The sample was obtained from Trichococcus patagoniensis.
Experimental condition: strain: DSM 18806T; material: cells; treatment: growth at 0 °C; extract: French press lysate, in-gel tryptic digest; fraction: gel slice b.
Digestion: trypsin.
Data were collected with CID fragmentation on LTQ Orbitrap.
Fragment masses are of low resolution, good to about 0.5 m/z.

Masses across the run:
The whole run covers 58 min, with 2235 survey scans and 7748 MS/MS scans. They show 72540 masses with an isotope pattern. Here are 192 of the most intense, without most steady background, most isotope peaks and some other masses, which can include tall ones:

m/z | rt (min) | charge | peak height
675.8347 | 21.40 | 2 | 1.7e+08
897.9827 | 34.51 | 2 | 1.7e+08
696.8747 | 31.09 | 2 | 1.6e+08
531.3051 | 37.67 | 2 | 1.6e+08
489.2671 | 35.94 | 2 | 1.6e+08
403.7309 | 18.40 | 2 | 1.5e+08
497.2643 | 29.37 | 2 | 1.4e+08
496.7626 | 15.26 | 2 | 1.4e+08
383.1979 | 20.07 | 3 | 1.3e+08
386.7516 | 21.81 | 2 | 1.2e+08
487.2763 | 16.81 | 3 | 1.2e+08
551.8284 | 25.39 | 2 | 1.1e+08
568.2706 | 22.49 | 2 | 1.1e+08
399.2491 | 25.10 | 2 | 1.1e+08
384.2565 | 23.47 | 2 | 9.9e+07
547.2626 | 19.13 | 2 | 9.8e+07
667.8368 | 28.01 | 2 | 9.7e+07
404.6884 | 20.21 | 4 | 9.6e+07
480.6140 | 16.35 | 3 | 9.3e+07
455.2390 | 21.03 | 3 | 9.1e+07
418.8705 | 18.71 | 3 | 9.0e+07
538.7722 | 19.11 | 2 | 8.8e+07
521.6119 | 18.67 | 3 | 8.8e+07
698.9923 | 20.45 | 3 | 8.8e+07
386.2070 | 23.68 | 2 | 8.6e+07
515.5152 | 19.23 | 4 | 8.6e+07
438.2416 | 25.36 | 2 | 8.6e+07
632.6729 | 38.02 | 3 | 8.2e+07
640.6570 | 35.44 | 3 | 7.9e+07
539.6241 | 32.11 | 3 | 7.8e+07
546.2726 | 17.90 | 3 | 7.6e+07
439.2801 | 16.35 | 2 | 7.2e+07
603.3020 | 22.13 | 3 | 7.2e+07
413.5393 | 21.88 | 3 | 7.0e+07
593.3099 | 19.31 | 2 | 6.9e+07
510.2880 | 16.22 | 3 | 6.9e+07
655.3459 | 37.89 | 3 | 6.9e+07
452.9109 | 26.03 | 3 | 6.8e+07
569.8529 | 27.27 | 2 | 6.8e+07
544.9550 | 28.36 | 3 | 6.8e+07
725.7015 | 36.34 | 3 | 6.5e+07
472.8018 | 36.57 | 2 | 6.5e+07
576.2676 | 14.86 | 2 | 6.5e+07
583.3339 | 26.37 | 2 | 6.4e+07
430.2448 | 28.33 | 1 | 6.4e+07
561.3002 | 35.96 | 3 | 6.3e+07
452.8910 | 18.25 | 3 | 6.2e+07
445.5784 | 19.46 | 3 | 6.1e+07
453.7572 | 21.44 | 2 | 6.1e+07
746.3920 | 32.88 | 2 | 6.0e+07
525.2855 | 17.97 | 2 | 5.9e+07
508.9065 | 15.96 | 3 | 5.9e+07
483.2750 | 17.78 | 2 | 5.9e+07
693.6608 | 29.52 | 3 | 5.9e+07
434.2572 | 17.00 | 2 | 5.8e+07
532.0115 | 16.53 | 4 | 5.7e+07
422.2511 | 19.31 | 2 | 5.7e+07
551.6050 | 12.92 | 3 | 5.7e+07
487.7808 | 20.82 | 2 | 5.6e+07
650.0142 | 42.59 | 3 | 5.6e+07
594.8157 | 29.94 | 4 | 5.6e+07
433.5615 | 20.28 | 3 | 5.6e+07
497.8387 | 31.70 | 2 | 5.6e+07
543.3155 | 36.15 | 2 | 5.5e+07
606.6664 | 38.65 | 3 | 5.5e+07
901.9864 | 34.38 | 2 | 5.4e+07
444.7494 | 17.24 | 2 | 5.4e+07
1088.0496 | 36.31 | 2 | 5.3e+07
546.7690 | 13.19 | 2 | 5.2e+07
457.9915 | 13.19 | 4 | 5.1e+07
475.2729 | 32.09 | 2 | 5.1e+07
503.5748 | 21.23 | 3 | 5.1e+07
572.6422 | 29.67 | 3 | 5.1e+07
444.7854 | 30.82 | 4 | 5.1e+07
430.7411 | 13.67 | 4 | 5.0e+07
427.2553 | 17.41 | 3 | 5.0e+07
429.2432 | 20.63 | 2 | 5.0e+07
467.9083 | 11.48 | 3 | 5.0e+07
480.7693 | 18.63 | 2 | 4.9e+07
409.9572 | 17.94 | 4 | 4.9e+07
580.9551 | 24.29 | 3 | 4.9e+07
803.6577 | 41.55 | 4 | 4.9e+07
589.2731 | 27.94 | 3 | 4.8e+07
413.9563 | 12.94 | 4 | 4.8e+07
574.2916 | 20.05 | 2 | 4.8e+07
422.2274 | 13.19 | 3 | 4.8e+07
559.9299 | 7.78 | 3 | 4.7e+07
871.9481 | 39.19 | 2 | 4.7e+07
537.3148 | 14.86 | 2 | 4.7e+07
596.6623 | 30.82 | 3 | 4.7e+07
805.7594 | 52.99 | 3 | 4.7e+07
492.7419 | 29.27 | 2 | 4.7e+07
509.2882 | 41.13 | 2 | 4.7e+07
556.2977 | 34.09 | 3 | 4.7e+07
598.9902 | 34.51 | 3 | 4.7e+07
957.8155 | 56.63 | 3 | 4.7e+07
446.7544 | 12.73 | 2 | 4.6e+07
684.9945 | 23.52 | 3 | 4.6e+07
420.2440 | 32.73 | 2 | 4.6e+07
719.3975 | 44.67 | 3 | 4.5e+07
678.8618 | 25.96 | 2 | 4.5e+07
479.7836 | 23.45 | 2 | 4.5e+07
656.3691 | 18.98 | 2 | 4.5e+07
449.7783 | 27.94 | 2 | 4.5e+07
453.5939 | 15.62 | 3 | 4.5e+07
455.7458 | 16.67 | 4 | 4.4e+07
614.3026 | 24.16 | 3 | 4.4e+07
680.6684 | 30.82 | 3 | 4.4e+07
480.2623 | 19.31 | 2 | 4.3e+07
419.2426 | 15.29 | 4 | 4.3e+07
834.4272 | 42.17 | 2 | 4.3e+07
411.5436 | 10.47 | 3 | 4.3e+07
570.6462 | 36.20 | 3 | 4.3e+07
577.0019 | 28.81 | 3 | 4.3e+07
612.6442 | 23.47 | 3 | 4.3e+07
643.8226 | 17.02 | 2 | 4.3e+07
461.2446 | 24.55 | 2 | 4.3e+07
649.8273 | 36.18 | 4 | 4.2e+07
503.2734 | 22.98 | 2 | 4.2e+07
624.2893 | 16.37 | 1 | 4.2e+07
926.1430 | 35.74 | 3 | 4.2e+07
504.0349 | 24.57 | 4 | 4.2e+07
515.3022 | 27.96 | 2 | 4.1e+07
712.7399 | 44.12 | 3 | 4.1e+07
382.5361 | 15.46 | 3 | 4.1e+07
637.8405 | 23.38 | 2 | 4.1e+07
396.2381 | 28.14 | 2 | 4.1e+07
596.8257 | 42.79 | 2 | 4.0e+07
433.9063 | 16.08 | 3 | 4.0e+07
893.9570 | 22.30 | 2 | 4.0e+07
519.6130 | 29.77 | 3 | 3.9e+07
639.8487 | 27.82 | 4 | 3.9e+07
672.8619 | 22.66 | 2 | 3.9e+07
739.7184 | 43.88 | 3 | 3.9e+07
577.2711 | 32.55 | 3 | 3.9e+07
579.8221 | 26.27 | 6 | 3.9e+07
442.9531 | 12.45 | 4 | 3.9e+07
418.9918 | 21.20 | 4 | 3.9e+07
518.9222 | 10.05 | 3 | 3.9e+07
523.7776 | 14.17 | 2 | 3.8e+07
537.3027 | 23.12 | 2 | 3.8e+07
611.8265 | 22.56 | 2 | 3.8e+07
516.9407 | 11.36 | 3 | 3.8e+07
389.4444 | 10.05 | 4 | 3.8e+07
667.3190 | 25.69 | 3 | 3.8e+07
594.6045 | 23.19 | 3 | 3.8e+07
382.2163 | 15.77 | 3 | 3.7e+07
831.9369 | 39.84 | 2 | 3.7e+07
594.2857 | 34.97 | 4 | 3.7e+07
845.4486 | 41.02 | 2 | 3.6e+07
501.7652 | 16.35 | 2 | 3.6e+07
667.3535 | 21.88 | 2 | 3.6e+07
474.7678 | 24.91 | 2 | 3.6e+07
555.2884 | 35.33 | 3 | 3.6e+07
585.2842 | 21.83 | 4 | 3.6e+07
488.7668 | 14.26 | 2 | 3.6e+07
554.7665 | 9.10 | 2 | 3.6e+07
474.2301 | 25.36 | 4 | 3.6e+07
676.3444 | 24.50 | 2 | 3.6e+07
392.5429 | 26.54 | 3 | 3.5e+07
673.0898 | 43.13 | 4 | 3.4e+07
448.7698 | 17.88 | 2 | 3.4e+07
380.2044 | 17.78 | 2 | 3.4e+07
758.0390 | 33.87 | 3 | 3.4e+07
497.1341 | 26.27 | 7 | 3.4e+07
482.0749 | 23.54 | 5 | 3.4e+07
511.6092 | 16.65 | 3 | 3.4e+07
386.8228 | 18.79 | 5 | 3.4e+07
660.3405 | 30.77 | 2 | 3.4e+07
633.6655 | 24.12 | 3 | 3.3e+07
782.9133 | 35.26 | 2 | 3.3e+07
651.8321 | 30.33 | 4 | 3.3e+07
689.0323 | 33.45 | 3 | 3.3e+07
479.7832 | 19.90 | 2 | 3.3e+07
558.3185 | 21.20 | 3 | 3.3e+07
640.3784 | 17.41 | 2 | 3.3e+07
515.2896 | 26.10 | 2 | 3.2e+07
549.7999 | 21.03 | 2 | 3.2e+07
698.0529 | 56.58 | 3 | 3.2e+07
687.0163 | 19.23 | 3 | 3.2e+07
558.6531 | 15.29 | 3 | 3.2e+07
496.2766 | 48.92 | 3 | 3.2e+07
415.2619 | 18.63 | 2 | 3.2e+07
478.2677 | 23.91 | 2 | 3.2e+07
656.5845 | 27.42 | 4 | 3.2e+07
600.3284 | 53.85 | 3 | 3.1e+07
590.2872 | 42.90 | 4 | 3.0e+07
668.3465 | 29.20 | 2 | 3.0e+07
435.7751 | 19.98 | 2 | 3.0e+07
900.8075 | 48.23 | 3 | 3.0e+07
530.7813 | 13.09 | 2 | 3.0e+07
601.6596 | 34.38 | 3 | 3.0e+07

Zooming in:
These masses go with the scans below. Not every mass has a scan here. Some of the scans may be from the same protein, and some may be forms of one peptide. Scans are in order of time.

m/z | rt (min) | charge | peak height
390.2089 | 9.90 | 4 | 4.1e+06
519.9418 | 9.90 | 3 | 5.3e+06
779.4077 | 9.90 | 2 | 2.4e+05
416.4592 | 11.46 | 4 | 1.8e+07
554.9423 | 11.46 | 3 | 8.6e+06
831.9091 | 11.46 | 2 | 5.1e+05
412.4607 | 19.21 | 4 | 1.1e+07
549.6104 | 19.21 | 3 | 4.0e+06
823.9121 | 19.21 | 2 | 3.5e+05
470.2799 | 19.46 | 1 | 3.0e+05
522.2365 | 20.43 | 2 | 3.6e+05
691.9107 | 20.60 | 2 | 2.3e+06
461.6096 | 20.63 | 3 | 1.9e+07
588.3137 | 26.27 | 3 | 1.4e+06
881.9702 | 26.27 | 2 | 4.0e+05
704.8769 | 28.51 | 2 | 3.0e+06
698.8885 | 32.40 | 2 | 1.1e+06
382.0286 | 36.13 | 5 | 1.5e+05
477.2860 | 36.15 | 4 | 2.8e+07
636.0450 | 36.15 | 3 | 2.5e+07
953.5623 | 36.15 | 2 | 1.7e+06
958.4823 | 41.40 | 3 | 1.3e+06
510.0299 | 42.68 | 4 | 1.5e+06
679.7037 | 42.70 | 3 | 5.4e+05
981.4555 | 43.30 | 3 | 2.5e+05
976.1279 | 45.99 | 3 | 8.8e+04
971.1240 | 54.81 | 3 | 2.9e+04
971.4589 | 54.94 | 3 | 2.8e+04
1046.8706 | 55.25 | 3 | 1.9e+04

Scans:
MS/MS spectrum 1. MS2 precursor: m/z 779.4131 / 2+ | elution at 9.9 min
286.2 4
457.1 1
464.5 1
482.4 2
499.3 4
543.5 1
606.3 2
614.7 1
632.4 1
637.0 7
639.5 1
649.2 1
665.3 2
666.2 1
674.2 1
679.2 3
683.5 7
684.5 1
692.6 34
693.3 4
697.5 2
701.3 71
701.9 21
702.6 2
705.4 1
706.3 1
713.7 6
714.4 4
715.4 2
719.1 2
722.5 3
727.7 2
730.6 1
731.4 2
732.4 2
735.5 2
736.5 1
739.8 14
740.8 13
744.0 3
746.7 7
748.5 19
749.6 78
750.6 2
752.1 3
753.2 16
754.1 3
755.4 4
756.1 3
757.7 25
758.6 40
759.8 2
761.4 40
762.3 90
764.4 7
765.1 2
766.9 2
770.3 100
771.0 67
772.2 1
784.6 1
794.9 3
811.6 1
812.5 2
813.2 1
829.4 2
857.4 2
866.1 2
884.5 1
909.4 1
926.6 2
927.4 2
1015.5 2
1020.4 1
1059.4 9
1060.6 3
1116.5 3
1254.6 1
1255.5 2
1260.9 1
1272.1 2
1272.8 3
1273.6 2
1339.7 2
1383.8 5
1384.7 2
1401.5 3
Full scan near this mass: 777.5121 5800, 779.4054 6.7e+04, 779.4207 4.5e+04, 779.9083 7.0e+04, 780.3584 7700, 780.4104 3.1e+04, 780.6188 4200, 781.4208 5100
Peptide: REGRPSENATLTAR (99%)
What each peak is: y10 (1059.4); y12 (1272.8); y12^2+ (637.0); y13^2+ (701.3); b2 (286.2); b4 (499.3); b6 (683.5); b7 (812.5); b6-18 (665.3); b13^2+ or y13-18^2+ (692.6); parent-18^2+ (770.3); b6 isotope (684.5); y10 isotope (1060.6); y12 isotope (1273.6)

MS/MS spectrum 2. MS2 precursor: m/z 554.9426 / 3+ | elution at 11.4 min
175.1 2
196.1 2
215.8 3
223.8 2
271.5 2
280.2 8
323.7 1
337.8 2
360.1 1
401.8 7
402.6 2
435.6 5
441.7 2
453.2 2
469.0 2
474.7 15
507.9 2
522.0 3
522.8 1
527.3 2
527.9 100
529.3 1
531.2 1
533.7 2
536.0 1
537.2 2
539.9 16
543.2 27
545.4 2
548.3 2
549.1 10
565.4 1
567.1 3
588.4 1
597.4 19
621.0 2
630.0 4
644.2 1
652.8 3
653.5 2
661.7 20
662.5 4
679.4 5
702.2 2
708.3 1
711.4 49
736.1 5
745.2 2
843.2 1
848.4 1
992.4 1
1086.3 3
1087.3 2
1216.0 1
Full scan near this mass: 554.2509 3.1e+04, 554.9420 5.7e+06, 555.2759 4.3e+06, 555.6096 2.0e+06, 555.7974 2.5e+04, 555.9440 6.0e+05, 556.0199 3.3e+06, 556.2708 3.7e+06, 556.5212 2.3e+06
Peptide: QIVEDM[+15.9949]EKDEVRR (99%)
What each peak is: y3^2+ (215.8); y4^2+ (280.2); y5^2+ (337.8); y6^2+ (401.8); y8^2+ (539.9); y9^2+ (597.4); y10^2+ (661.7); y10^3+ (441.7); y11^2+ (711.4); y11^3+ (474.7); b12^2+ (745.2); y10-18^2+ (652.8); parent-18^3+ (549.1)

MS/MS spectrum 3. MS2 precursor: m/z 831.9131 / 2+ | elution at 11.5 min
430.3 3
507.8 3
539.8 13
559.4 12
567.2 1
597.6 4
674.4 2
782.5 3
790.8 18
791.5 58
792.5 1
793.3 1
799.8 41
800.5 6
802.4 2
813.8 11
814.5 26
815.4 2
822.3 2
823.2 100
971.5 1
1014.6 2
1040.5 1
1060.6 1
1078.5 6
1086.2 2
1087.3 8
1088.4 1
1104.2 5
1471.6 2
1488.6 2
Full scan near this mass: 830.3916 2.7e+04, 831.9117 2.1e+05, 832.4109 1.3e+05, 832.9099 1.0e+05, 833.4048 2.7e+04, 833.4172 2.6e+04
Peptide: QIVEDM[+15.9949]EKDEVRR (99%)
What each peak is: y3 (430.3); y4 (559.4); y5 (674.4); y6 (802.4); y8 (1078.5); y8^2+ (539.8); y9^2+ (597.6); b12 (1488.6); b5-18 (567.2); b8-18 (971.5); b9-17 (1087.3); b12-17 (1471.6); parent-18^2+ (823.2); b9-17 isotope (1088.4)

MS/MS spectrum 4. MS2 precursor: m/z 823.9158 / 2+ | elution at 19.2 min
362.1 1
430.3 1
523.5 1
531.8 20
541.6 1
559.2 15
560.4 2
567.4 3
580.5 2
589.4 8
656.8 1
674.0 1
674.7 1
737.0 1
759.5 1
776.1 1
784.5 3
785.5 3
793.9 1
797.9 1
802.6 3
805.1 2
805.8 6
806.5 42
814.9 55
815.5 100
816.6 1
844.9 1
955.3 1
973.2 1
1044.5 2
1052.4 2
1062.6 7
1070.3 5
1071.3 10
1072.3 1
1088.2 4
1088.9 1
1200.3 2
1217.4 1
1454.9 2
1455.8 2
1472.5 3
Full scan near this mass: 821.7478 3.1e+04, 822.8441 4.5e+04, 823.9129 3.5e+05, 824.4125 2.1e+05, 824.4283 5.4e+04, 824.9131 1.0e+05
Compared with scan 3, this peptide measures about 15.99 Da lighter. Recurring here: that scan's y4 and y6. Moved by the same mass, divided by the ion's charge: scan 3's b12 to 1472.5, y8 to 1062.6, y8^2+ to 531.8, y9^2+ to 589.4.
Peptide: QIVEDMEKDEVRR (99%)
What each peak is: y4 (559.2); y6 (802.6); y8 (1062.6); y8^2+ (531.8); y9^2+ (589.4); b9 (1088.2); b12 (1472.5); y6-18 (784.5); y8-18 (1044.5); b5-18 (567.4); b9-18 (1070.3); b9-17 (1071.3); b10-17 (1200.3); b12-18 (1454.9); parent-18^2+ (814.9); y4 isotope (560.4); b9-17 isotope (1072.3); b12-18 isotope (1455.8)

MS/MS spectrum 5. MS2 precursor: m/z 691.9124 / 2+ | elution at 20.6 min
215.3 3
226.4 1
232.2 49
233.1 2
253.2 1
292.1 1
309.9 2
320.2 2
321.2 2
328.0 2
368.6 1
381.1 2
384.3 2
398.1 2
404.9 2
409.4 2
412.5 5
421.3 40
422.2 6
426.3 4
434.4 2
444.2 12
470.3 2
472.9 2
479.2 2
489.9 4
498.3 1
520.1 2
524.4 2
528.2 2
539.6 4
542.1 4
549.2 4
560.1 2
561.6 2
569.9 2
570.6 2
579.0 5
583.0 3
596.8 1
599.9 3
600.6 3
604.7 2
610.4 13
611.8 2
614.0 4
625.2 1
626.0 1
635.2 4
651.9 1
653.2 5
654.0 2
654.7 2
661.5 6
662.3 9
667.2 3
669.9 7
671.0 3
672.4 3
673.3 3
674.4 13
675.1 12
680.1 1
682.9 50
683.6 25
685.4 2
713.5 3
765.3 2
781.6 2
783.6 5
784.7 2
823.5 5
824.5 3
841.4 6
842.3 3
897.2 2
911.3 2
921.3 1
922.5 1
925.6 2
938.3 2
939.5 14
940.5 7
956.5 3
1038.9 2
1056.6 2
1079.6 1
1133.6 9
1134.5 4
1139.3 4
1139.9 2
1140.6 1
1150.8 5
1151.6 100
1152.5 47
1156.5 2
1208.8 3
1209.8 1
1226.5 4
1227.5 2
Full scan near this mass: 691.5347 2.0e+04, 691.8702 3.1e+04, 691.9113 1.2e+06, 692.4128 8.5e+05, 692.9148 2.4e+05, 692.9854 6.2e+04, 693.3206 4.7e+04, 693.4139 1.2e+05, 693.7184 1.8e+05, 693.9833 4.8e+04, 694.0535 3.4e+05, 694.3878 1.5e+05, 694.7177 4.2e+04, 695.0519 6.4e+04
Peptide: LITVDKIRPDGR (99%)
What each peak is: y2 (232.2); y4 (444.2); y6 (713.5); y7 (841.4); y7^2+ (421.3); y8 (956.5); y10 (1156.5); y10^2+ (579.0); b7 (783.6); b8 (939.5); b10 (1151.6); b11 (1208.8); y4-18 (426.3); y7-18 (823.5); b10-18 (1133.6); parent-18^2+ (682.9); b7 isotope (784.7); y7 isotope (842.3); b8 isotope (940.5); b10 isotope (1152.5); b11 isotope (1209.8)

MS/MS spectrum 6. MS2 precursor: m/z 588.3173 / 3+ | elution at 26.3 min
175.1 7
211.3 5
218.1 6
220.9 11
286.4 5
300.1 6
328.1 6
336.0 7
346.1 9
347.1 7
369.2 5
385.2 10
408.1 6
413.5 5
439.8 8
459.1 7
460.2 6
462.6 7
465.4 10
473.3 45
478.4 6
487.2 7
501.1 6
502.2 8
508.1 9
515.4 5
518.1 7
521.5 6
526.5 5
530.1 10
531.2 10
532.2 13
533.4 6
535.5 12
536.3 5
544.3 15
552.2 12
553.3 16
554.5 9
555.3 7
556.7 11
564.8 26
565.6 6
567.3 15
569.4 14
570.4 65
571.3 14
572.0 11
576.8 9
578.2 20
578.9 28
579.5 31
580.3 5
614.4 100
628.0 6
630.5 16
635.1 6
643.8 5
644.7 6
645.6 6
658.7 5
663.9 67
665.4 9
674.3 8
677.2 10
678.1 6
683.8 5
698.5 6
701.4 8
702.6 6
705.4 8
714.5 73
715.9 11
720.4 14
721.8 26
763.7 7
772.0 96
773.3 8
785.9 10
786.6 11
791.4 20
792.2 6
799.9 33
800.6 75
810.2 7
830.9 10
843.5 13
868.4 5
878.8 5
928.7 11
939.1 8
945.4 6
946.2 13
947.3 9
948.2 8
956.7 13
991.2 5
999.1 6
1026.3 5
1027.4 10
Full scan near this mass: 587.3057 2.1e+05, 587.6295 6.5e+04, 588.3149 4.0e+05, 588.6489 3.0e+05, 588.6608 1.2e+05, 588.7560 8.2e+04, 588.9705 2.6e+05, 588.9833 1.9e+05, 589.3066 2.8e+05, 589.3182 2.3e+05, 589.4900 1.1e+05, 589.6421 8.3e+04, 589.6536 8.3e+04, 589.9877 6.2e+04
Peptide: YGDTVVLTAAVGSREPK (99%)
What each peak is: y8 (843.5); y11^2+ (564.8); y12^2+ (614.4); y13^2+ (663.9); y14^2+ (714.5); y15^2+ (772.0); y16^2+ (800.6); b2 (220.9); b3 (336.0); a7 (720.4)

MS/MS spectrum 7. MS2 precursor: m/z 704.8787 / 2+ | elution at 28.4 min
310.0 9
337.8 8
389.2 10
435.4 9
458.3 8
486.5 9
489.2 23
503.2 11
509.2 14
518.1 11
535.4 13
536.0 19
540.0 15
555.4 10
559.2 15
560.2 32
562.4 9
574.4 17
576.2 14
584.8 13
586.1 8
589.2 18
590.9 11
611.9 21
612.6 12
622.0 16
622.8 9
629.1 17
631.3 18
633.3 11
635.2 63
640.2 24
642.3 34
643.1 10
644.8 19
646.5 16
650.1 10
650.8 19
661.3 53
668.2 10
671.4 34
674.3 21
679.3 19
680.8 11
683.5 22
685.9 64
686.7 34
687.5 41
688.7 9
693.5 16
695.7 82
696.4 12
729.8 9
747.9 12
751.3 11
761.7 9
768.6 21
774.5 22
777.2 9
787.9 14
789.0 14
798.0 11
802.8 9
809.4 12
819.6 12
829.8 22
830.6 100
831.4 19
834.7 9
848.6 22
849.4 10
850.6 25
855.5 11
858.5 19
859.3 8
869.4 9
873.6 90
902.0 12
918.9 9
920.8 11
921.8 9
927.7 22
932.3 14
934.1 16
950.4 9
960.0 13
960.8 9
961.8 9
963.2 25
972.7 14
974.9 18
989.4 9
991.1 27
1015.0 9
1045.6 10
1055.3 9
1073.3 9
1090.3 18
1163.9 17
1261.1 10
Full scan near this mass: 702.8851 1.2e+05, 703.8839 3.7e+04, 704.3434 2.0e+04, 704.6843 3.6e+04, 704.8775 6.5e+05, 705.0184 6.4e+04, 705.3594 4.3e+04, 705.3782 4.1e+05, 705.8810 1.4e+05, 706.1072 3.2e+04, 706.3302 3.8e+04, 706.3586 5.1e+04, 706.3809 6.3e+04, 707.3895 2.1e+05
Peptide: YGDTVVLTAAVGSR (99%)
What each peak is: y5 (489.2); y6 (560.2); y7 (661.3); y8 (774.5); y9 (873.6); y10 (972.7); b5 (536.0); b6 (635.2); b5-18 (518.1); parent-18^2+ (695.7)

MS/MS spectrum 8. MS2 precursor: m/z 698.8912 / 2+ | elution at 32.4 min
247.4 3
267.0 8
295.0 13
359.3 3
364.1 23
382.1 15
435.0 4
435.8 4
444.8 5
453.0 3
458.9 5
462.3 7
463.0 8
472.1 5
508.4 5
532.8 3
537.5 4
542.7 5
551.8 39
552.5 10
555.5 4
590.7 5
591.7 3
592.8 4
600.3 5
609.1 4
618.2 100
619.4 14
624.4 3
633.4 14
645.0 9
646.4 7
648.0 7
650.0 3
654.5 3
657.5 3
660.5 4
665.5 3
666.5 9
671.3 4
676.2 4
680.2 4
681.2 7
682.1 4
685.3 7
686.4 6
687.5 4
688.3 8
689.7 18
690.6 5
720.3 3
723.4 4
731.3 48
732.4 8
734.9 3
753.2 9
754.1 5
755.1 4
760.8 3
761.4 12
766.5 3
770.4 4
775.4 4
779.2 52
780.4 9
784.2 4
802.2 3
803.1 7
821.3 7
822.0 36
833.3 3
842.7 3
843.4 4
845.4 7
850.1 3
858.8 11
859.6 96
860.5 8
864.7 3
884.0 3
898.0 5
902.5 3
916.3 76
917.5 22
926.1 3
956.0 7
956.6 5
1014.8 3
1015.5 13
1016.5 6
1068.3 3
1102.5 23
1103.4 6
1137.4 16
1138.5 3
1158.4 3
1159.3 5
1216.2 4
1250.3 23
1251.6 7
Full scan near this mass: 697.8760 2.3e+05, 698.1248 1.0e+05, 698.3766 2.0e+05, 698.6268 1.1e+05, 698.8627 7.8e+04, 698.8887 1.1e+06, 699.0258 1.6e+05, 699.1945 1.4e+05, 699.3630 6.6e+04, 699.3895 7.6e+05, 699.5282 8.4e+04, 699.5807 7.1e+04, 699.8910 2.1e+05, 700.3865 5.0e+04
Peptide: MYSVGKIPGGFIK (99%)
What each peak is: y6 (618.2); y7 (731.3); y8 (859.6); y9 (916.3); y10 (1015.5); y11 (1102.5); y11^2+ (551.8); y12^2+ (633.4); b2 (295.0); b3 (382.1); b7 (779.2); b11 (1137.4); b12 (1250.3); b3-18 (364.1); b4-18 (463.0); b7-18 (761.4); a2 (267.0); a4 (453.0); parent-18^2+ (689.7); y7 isotope (732.4); y8 isotope (860.5); y9 isotope (917.5); y10 isotope (1016.5); y11 isotope (1103.4); b11 isotope (1138.5)

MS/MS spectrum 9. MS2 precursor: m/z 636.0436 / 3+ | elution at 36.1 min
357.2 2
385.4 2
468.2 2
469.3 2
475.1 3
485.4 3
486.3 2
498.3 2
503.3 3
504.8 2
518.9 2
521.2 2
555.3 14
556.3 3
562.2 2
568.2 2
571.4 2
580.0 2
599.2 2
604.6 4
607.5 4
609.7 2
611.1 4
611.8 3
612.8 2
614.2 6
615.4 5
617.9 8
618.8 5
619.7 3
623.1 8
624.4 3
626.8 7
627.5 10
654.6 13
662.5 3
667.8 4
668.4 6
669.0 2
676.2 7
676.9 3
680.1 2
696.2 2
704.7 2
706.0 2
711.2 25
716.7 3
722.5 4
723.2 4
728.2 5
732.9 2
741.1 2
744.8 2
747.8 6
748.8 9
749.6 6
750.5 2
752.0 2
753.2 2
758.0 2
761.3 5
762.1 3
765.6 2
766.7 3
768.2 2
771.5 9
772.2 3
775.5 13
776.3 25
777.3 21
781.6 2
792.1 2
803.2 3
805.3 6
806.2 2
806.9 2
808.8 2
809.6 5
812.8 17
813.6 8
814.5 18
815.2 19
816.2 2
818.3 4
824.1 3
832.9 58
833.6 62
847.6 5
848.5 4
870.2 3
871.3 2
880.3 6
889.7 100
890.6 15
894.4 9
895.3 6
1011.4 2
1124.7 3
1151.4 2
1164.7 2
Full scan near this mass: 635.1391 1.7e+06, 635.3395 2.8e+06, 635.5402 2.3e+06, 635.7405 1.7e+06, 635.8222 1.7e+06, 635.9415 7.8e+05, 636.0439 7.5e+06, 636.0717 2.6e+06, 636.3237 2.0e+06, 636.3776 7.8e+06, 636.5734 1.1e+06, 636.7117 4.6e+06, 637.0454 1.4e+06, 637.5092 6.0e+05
Peptide: KIDEIRPLASEVGLLPR (99%)
What each peak is: y3 (385.4); y4 (498.3); y5 (555.3); y13^2+ (711.2); y14^2+ (775.5); y15^2+ (832.9); y16^2+ (889.7); b3 (357.2); y12^2+ or y6 (654.6); y5 isotope (556.3)

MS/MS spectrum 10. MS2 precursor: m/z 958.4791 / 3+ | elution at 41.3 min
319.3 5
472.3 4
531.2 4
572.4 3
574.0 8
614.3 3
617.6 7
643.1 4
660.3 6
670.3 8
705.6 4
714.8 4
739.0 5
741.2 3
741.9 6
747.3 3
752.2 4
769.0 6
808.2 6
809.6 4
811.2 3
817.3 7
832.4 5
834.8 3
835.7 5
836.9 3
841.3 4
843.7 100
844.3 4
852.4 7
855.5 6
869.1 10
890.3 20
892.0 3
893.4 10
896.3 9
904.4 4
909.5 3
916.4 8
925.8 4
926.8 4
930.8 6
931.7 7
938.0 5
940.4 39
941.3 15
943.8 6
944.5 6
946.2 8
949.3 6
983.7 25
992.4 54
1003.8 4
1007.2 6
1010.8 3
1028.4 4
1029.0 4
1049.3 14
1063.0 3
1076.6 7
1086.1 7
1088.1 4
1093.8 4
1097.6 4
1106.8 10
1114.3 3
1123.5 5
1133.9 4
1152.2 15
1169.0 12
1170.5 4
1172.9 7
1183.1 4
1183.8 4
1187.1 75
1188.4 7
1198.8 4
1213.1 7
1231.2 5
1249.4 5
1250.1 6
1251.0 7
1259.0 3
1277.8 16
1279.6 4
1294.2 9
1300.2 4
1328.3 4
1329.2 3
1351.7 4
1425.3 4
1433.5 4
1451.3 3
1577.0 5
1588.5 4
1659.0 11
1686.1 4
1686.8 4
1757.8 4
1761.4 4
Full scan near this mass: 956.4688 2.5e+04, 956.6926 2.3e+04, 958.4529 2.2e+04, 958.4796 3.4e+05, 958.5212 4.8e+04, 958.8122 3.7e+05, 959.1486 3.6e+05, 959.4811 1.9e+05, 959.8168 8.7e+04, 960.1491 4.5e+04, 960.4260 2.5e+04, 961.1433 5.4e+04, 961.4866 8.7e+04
Peptide: VDGEYVLNPTVPQNEASDIELTVAGSR (90%)
What each peak is: y8 (832.4); y16 (1686.8); y16^2+ (843.7); y17^2+ (893.4); y19^2+ (992.4); y20^2+ (1049.3); b8 (890.3); y6-18 (572.4); y19-18^2+ (983.7)

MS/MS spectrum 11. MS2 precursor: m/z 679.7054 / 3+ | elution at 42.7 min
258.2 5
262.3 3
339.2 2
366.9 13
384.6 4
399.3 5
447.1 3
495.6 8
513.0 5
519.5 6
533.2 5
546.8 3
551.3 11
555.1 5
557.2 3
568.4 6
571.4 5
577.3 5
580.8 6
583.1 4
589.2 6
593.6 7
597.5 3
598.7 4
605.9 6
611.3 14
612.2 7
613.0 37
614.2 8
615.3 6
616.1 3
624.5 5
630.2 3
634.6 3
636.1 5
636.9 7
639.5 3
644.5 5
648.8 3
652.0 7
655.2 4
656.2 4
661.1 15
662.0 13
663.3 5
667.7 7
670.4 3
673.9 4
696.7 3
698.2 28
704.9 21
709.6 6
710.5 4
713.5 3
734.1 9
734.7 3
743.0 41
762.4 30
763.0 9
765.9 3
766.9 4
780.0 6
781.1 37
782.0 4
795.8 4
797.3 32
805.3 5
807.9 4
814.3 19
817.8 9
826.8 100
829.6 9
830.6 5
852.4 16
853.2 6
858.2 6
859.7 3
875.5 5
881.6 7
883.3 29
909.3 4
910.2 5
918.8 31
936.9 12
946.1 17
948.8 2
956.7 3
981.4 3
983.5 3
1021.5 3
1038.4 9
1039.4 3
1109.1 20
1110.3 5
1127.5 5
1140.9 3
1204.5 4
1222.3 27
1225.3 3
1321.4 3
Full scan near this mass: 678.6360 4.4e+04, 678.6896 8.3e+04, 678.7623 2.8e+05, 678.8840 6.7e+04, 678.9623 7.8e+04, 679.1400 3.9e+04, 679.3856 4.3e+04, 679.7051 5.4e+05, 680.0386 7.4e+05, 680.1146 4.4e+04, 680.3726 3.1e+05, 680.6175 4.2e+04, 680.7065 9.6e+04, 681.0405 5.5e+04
Peptide: EAAIEDVKAEAIVFFKEK (99%)
What each peak is: y4 (551.3); y5 (698.2); y6 (797.3); y8 (981.4); y12^2+ (704.9); y13^2+ (762.4); y14^2+ (826.8); y15^2+ (883.3); y16^2+ (918.8); y16^3+ (613.0); b11 (1127.5); b17^2+ (946.1); b6-18 (611.3); b10-18 (1038.4); b17-18^2+ (936.9); b15^2+ or y14-18^2+ (817.8); b6-18 isotope (612.2); b10-18 isotope (1039.4)

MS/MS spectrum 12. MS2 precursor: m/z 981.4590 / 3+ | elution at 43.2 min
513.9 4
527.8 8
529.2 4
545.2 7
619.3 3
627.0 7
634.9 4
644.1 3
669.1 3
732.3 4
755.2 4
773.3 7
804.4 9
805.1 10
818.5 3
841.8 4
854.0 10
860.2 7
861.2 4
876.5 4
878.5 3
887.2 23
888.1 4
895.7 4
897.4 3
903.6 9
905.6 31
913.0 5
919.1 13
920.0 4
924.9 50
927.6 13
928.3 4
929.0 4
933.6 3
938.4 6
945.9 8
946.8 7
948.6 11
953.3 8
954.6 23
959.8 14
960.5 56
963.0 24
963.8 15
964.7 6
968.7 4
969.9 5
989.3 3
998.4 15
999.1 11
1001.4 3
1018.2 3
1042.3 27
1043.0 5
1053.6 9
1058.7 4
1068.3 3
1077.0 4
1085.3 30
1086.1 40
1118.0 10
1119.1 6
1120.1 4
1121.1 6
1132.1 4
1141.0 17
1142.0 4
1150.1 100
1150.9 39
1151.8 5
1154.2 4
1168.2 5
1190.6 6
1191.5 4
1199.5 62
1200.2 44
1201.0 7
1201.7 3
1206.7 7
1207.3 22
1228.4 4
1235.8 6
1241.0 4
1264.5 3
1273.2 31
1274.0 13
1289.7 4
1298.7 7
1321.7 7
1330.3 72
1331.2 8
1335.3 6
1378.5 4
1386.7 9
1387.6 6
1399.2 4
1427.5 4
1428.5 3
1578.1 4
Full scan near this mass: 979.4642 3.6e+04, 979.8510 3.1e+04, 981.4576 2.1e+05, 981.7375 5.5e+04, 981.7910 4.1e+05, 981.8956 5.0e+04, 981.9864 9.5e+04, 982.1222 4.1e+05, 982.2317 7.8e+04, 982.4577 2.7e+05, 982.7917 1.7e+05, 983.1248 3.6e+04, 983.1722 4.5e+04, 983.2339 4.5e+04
Peptide: VAINM[+31.9898]VESSAAMVNEEDM[+15.9949]LGALMFGHK (70%)
What each peak is: y5 (619.3); y6 (732.3); y14^2+ (804.4); y15^2+ (854.0); y23^2+ (1273.2); y24^3+ (887.2); y25^2+ (1386.7); y25^3+ (924.9); y26^3+ (948.6); b8 (876.5); b19^2+ (1042.3); y17-18^2+ (945.9); y24^2+ or b25^2+ (1330.3)

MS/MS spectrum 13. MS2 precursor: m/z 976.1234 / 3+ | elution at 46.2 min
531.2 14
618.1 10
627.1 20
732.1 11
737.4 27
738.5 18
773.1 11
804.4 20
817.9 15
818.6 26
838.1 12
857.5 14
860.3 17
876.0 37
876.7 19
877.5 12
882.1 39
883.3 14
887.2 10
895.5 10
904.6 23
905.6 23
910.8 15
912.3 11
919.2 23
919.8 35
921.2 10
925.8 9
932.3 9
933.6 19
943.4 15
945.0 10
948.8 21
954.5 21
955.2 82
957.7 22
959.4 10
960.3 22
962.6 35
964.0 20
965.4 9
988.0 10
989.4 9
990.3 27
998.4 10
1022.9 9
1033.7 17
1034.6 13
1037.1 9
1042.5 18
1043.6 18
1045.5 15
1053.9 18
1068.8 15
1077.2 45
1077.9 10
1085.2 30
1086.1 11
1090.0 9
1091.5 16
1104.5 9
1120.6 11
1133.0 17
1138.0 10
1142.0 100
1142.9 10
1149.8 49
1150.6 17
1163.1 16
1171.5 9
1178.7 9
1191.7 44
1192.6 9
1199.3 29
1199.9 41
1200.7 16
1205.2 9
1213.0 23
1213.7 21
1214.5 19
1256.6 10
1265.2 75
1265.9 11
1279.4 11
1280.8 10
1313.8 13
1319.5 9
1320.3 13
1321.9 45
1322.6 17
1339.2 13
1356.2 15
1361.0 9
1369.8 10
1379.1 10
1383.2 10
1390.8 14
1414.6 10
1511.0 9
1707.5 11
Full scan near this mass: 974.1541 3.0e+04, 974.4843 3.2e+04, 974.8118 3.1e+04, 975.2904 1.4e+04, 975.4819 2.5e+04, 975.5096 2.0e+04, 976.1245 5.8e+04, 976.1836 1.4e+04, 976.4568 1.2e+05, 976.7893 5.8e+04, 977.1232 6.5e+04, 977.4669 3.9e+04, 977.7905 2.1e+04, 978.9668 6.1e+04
Peptide: VAINM[+15.9949]VESSAAMVNEEDMLGALM[+15.9949]FGHK (75%); VAINM[+15.9949]VESSAAMVNEEDM[+15.9949]LGALMFGHK (25%)
The peaks do not settle the modification site.
What each peak is, assuming the first: y9 (989.4); y10 (1120.6); y14^2+ (804.4); y17^2+ (955.2); y20^2+ (1077.2); y21^2+ (1142.0); y22^2+ (1191.7); y23^2+ (1265.2); y24^3+ (882.1); b8 (860.3); b13 (1319.5); b21^2+ (1090.0); b26^2+ (1390.8); y16^2+ or y25^3+ (919.8); y24^2+ or b25^2+ (1321.9)

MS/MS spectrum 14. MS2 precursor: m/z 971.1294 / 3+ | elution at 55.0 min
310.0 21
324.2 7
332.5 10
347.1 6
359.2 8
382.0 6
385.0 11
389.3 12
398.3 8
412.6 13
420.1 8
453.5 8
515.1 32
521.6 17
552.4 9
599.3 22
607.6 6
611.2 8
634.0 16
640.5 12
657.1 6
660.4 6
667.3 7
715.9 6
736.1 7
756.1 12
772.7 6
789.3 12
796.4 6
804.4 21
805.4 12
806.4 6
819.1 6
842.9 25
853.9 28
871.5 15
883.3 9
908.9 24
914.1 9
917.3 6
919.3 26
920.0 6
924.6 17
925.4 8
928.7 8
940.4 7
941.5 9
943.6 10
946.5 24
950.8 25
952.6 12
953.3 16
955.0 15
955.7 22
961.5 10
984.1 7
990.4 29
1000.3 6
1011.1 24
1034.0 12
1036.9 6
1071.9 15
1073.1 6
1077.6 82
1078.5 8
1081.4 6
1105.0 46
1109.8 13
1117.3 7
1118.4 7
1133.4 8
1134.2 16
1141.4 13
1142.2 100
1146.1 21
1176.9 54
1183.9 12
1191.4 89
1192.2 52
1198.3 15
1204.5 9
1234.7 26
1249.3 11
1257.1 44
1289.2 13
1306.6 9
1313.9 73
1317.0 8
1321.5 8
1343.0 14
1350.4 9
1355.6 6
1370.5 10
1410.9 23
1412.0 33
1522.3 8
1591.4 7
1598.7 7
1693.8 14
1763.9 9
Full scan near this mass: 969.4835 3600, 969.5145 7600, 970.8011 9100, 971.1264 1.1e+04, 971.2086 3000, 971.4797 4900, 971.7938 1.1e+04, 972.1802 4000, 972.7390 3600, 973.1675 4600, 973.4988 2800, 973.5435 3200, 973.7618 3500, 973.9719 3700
Peptide: VAINMVESSAAMVNEEDMLGALM[+15.9949]FGHK via the M+1 peak (50%); VAINMVESSAAMVNEEDM[+15.9949]LGALMFGHK via the M+1 peak (40%); VAINMVESSAAM[+15.9949]VNEEDMLGALMFGHK via the M+1 peak (10%)
The peaks do not settle the modification site.
What each peak is, assuming the first: y14^2+ (804.4); y15^2+ (853.9); y16^2+ (919.3); y17^2+ (955.0); y18^2+ (990.4); y19^2+ (1034.0); y20^2+ (1077.6); y21^2+ (1142.2); y22^2+ (1191.4); y23^2+ (1257.1); y25^2+ (1370.5); b4 (398.3); b12 (1204.5); b18^2+ (961.5); y3-17 (324.2); b18-18^2+ (952.6); y24^2+ or b25^2+ (1313.9)

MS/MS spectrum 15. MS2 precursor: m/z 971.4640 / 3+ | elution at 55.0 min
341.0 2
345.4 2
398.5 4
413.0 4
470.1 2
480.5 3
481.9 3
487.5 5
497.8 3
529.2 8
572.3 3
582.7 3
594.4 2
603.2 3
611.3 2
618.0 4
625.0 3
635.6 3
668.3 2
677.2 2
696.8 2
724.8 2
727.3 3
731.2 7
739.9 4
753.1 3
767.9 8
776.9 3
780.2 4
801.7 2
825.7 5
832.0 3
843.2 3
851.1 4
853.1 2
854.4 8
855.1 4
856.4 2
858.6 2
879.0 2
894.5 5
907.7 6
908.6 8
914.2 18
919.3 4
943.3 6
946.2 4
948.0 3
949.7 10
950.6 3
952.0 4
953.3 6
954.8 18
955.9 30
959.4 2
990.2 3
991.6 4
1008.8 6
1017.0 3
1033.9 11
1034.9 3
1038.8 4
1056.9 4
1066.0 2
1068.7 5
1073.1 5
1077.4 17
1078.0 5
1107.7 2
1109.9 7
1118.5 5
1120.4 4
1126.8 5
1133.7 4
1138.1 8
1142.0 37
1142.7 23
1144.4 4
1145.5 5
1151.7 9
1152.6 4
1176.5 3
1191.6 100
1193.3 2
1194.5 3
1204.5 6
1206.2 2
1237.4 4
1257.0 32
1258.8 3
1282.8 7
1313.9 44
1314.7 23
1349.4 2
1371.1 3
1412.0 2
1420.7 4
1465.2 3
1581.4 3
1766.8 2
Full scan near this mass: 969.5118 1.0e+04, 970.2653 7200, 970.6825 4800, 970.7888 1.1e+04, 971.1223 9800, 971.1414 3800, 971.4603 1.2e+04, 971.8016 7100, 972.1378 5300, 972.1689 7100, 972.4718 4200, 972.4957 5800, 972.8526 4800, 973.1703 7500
Peptide: VAINMVESSAAMVNEEDMLGALM[+15.9949]FGHK via the M+2 peak (50%); VAINMVESSAAMVNEEDM[+15.9949]LGALMFGHK via the M+2 peak (45%)
The peaks do not settle the modification site.
What each peak is, assuming the first: y15^2+ (854.4); y17^2+ (954.8); y19^2+ (1033.9); y20^2+ (1077.4); y21^2+ (1142.0); y22^2+ (1191.6); y23^2+ (1257.0); b5 (529.2); b12 (1204.5); b6-17 (611.3); y25^3+ or b9-17 (914.2); y24^2+ or b25^2+ (1313.9)

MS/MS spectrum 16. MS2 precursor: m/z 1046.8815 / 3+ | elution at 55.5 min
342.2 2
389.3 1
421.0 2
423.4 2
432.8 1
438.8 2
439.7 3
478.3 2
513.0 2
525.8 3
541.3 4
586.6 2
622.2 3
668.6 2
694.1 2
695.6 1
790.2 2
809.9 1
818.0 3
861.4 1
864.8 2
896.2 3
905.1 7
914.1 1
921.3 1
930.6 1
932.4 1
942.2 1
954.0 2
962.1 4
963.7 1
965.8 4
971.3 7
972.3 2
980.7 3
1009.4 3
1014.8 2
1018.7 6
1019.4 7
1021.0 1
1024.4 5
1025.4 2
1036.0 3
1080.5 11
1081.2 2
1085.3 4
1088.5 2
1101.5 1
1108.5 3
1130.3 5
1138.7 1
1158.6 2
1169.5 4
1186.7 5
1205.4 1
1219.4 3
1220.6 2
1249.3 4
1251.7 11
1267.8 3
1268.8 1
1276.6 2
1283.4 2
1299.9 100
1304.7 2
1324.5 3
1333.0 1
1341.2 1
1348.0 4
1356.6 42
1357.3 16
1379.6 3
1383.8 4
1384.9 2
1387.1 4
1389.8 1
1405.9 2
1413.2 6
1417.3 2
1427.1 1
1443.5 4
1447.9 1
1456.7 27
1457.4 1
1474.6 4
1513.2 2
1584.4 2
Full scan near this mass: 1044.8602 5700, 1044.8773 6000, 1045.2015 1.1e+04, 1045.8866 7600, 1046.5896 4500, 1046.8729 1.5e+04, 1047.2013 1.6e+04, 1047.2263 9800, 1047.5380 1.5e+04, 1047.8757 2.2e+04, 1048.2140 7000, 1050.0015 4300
Peptide: LLSLNPELVAEVTAAYGEKMTAAIM[+15.9949]TEEK (50%); LLSLNPELVAEVTAAYGEKM[+15.9949]TAAIMTEEK (45%)
The peaks do not settle the modification site.
What each peak is, assuming the first: y9 (1009.4); y18^2+ (980.7); y20^2+ (1080.5); y21^2+ (1130.3); y22^2+ (1186.7); y24^2+ (1299.9); y25^2+ (1356.6); y26^2+ (1413.2); y27^2+ (1456.7); b5 (541.3)

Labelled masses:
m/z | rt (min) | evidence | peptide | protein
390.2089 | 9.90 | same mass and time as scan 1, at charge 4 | REGRPSENATLTAR | pnp
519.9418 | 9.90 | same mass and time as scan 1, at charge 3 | REGRPSENATLTAR | pnp
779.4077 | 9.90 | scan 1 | REGRPSENATLTAR | pnp
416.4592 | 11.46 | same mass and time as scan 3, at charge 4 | QIVEDM[+15.9949]EKDEVRR | pnp
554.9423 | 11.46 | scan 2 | QIVEDM[+15.9949]EKDEVRR | pnp
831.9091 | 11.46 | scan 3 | QIVEDM[+15.9949]EKDEVRR | pnp
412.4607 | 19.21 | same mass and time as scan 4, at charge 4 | QIVEDMEKDEVRR | pnp
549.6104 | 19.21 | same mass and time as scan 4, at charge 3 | QIVEDMEKDEVRR | pnp
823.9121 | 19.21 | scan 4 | QIVEDMEKDEVRR | pnp
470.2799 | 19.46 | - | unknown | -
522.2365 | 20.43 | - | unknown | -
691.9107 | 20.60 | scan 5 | LITVDKIRPDGR | pnp
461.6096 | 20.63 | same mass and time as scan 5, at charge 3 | LITVDKIRPDGR | pnp
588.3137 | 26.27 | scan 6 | YGDTVVLTAAVGSREPK | pnp
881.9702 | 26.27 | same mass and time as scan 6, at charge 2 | YGDTVVLTAAVGSREPK | pnp
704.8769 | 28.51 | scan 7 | YGDTVVLTAAVGSR | pnp
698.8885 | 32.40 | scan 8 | MYSVGKIPGGFIK | pnp
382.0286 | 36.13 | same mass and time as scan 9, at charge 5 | KIDEIRPLASEVGLLPR | pnp
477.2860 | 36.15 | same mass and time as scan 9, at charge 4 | KIDEIRPLASEVGLLPR | pnp
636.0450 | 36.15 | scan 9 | KIDEIRPLASEVGLLPR | pnp
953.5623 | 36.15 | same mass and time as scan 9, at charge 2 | KIDEIRPLASEVGLLPR | pnp
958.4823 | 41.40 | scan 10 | VDGEYVLNPTVPQNEASDIELTVAGSR | pnp
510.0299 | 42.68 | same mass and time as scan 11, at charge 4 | EAAIEDVKAEAIVFFKEK | pnp
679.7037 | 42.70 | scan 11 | EAAIEDVKAEAIVFFKEK | pnp
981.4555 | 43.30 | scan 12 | VAINM[+31.9898]VESSAAMVNEEDM[+15.9949]LGALMFGHK (uncertain) | pnp, if the peptide is right
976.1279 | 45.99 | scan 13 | VAINM[+15.9949]VESSAAMVNEEDMLGALM[+15.9949]FGHK (site uncertain) | pnp
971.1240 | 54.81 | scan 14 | VAINMVESSAAMVNEEDMLGALM[+15.9949]FGHK via the M+1 peak (site uncertain) | pnp
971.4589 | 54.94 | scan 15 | VAINMVESSAAMVNEEDMLGALM[+15.9949]FGHK via the M+2 peak (site uncertain) | pnp
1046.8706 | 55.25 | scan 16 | LLSLNPELVAEVTAAYGEKMTAAIM[+15.9949]TEEK (site uncertain) | pnp

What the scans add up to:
- Scans 1, 2, 3, 4, 5, 6, 7, 8, 9, 10, 11, 13, 14, 15 and 16: 11 peptides of Polyribonucleotide nucleotidyltransferase (pnp, A0A2T5IRH4). These scans cover residues 35-51, 66-92, 156-209, 234-262, 266-283 and 299-340 of its 702 residues. Scan 12 may belong here too.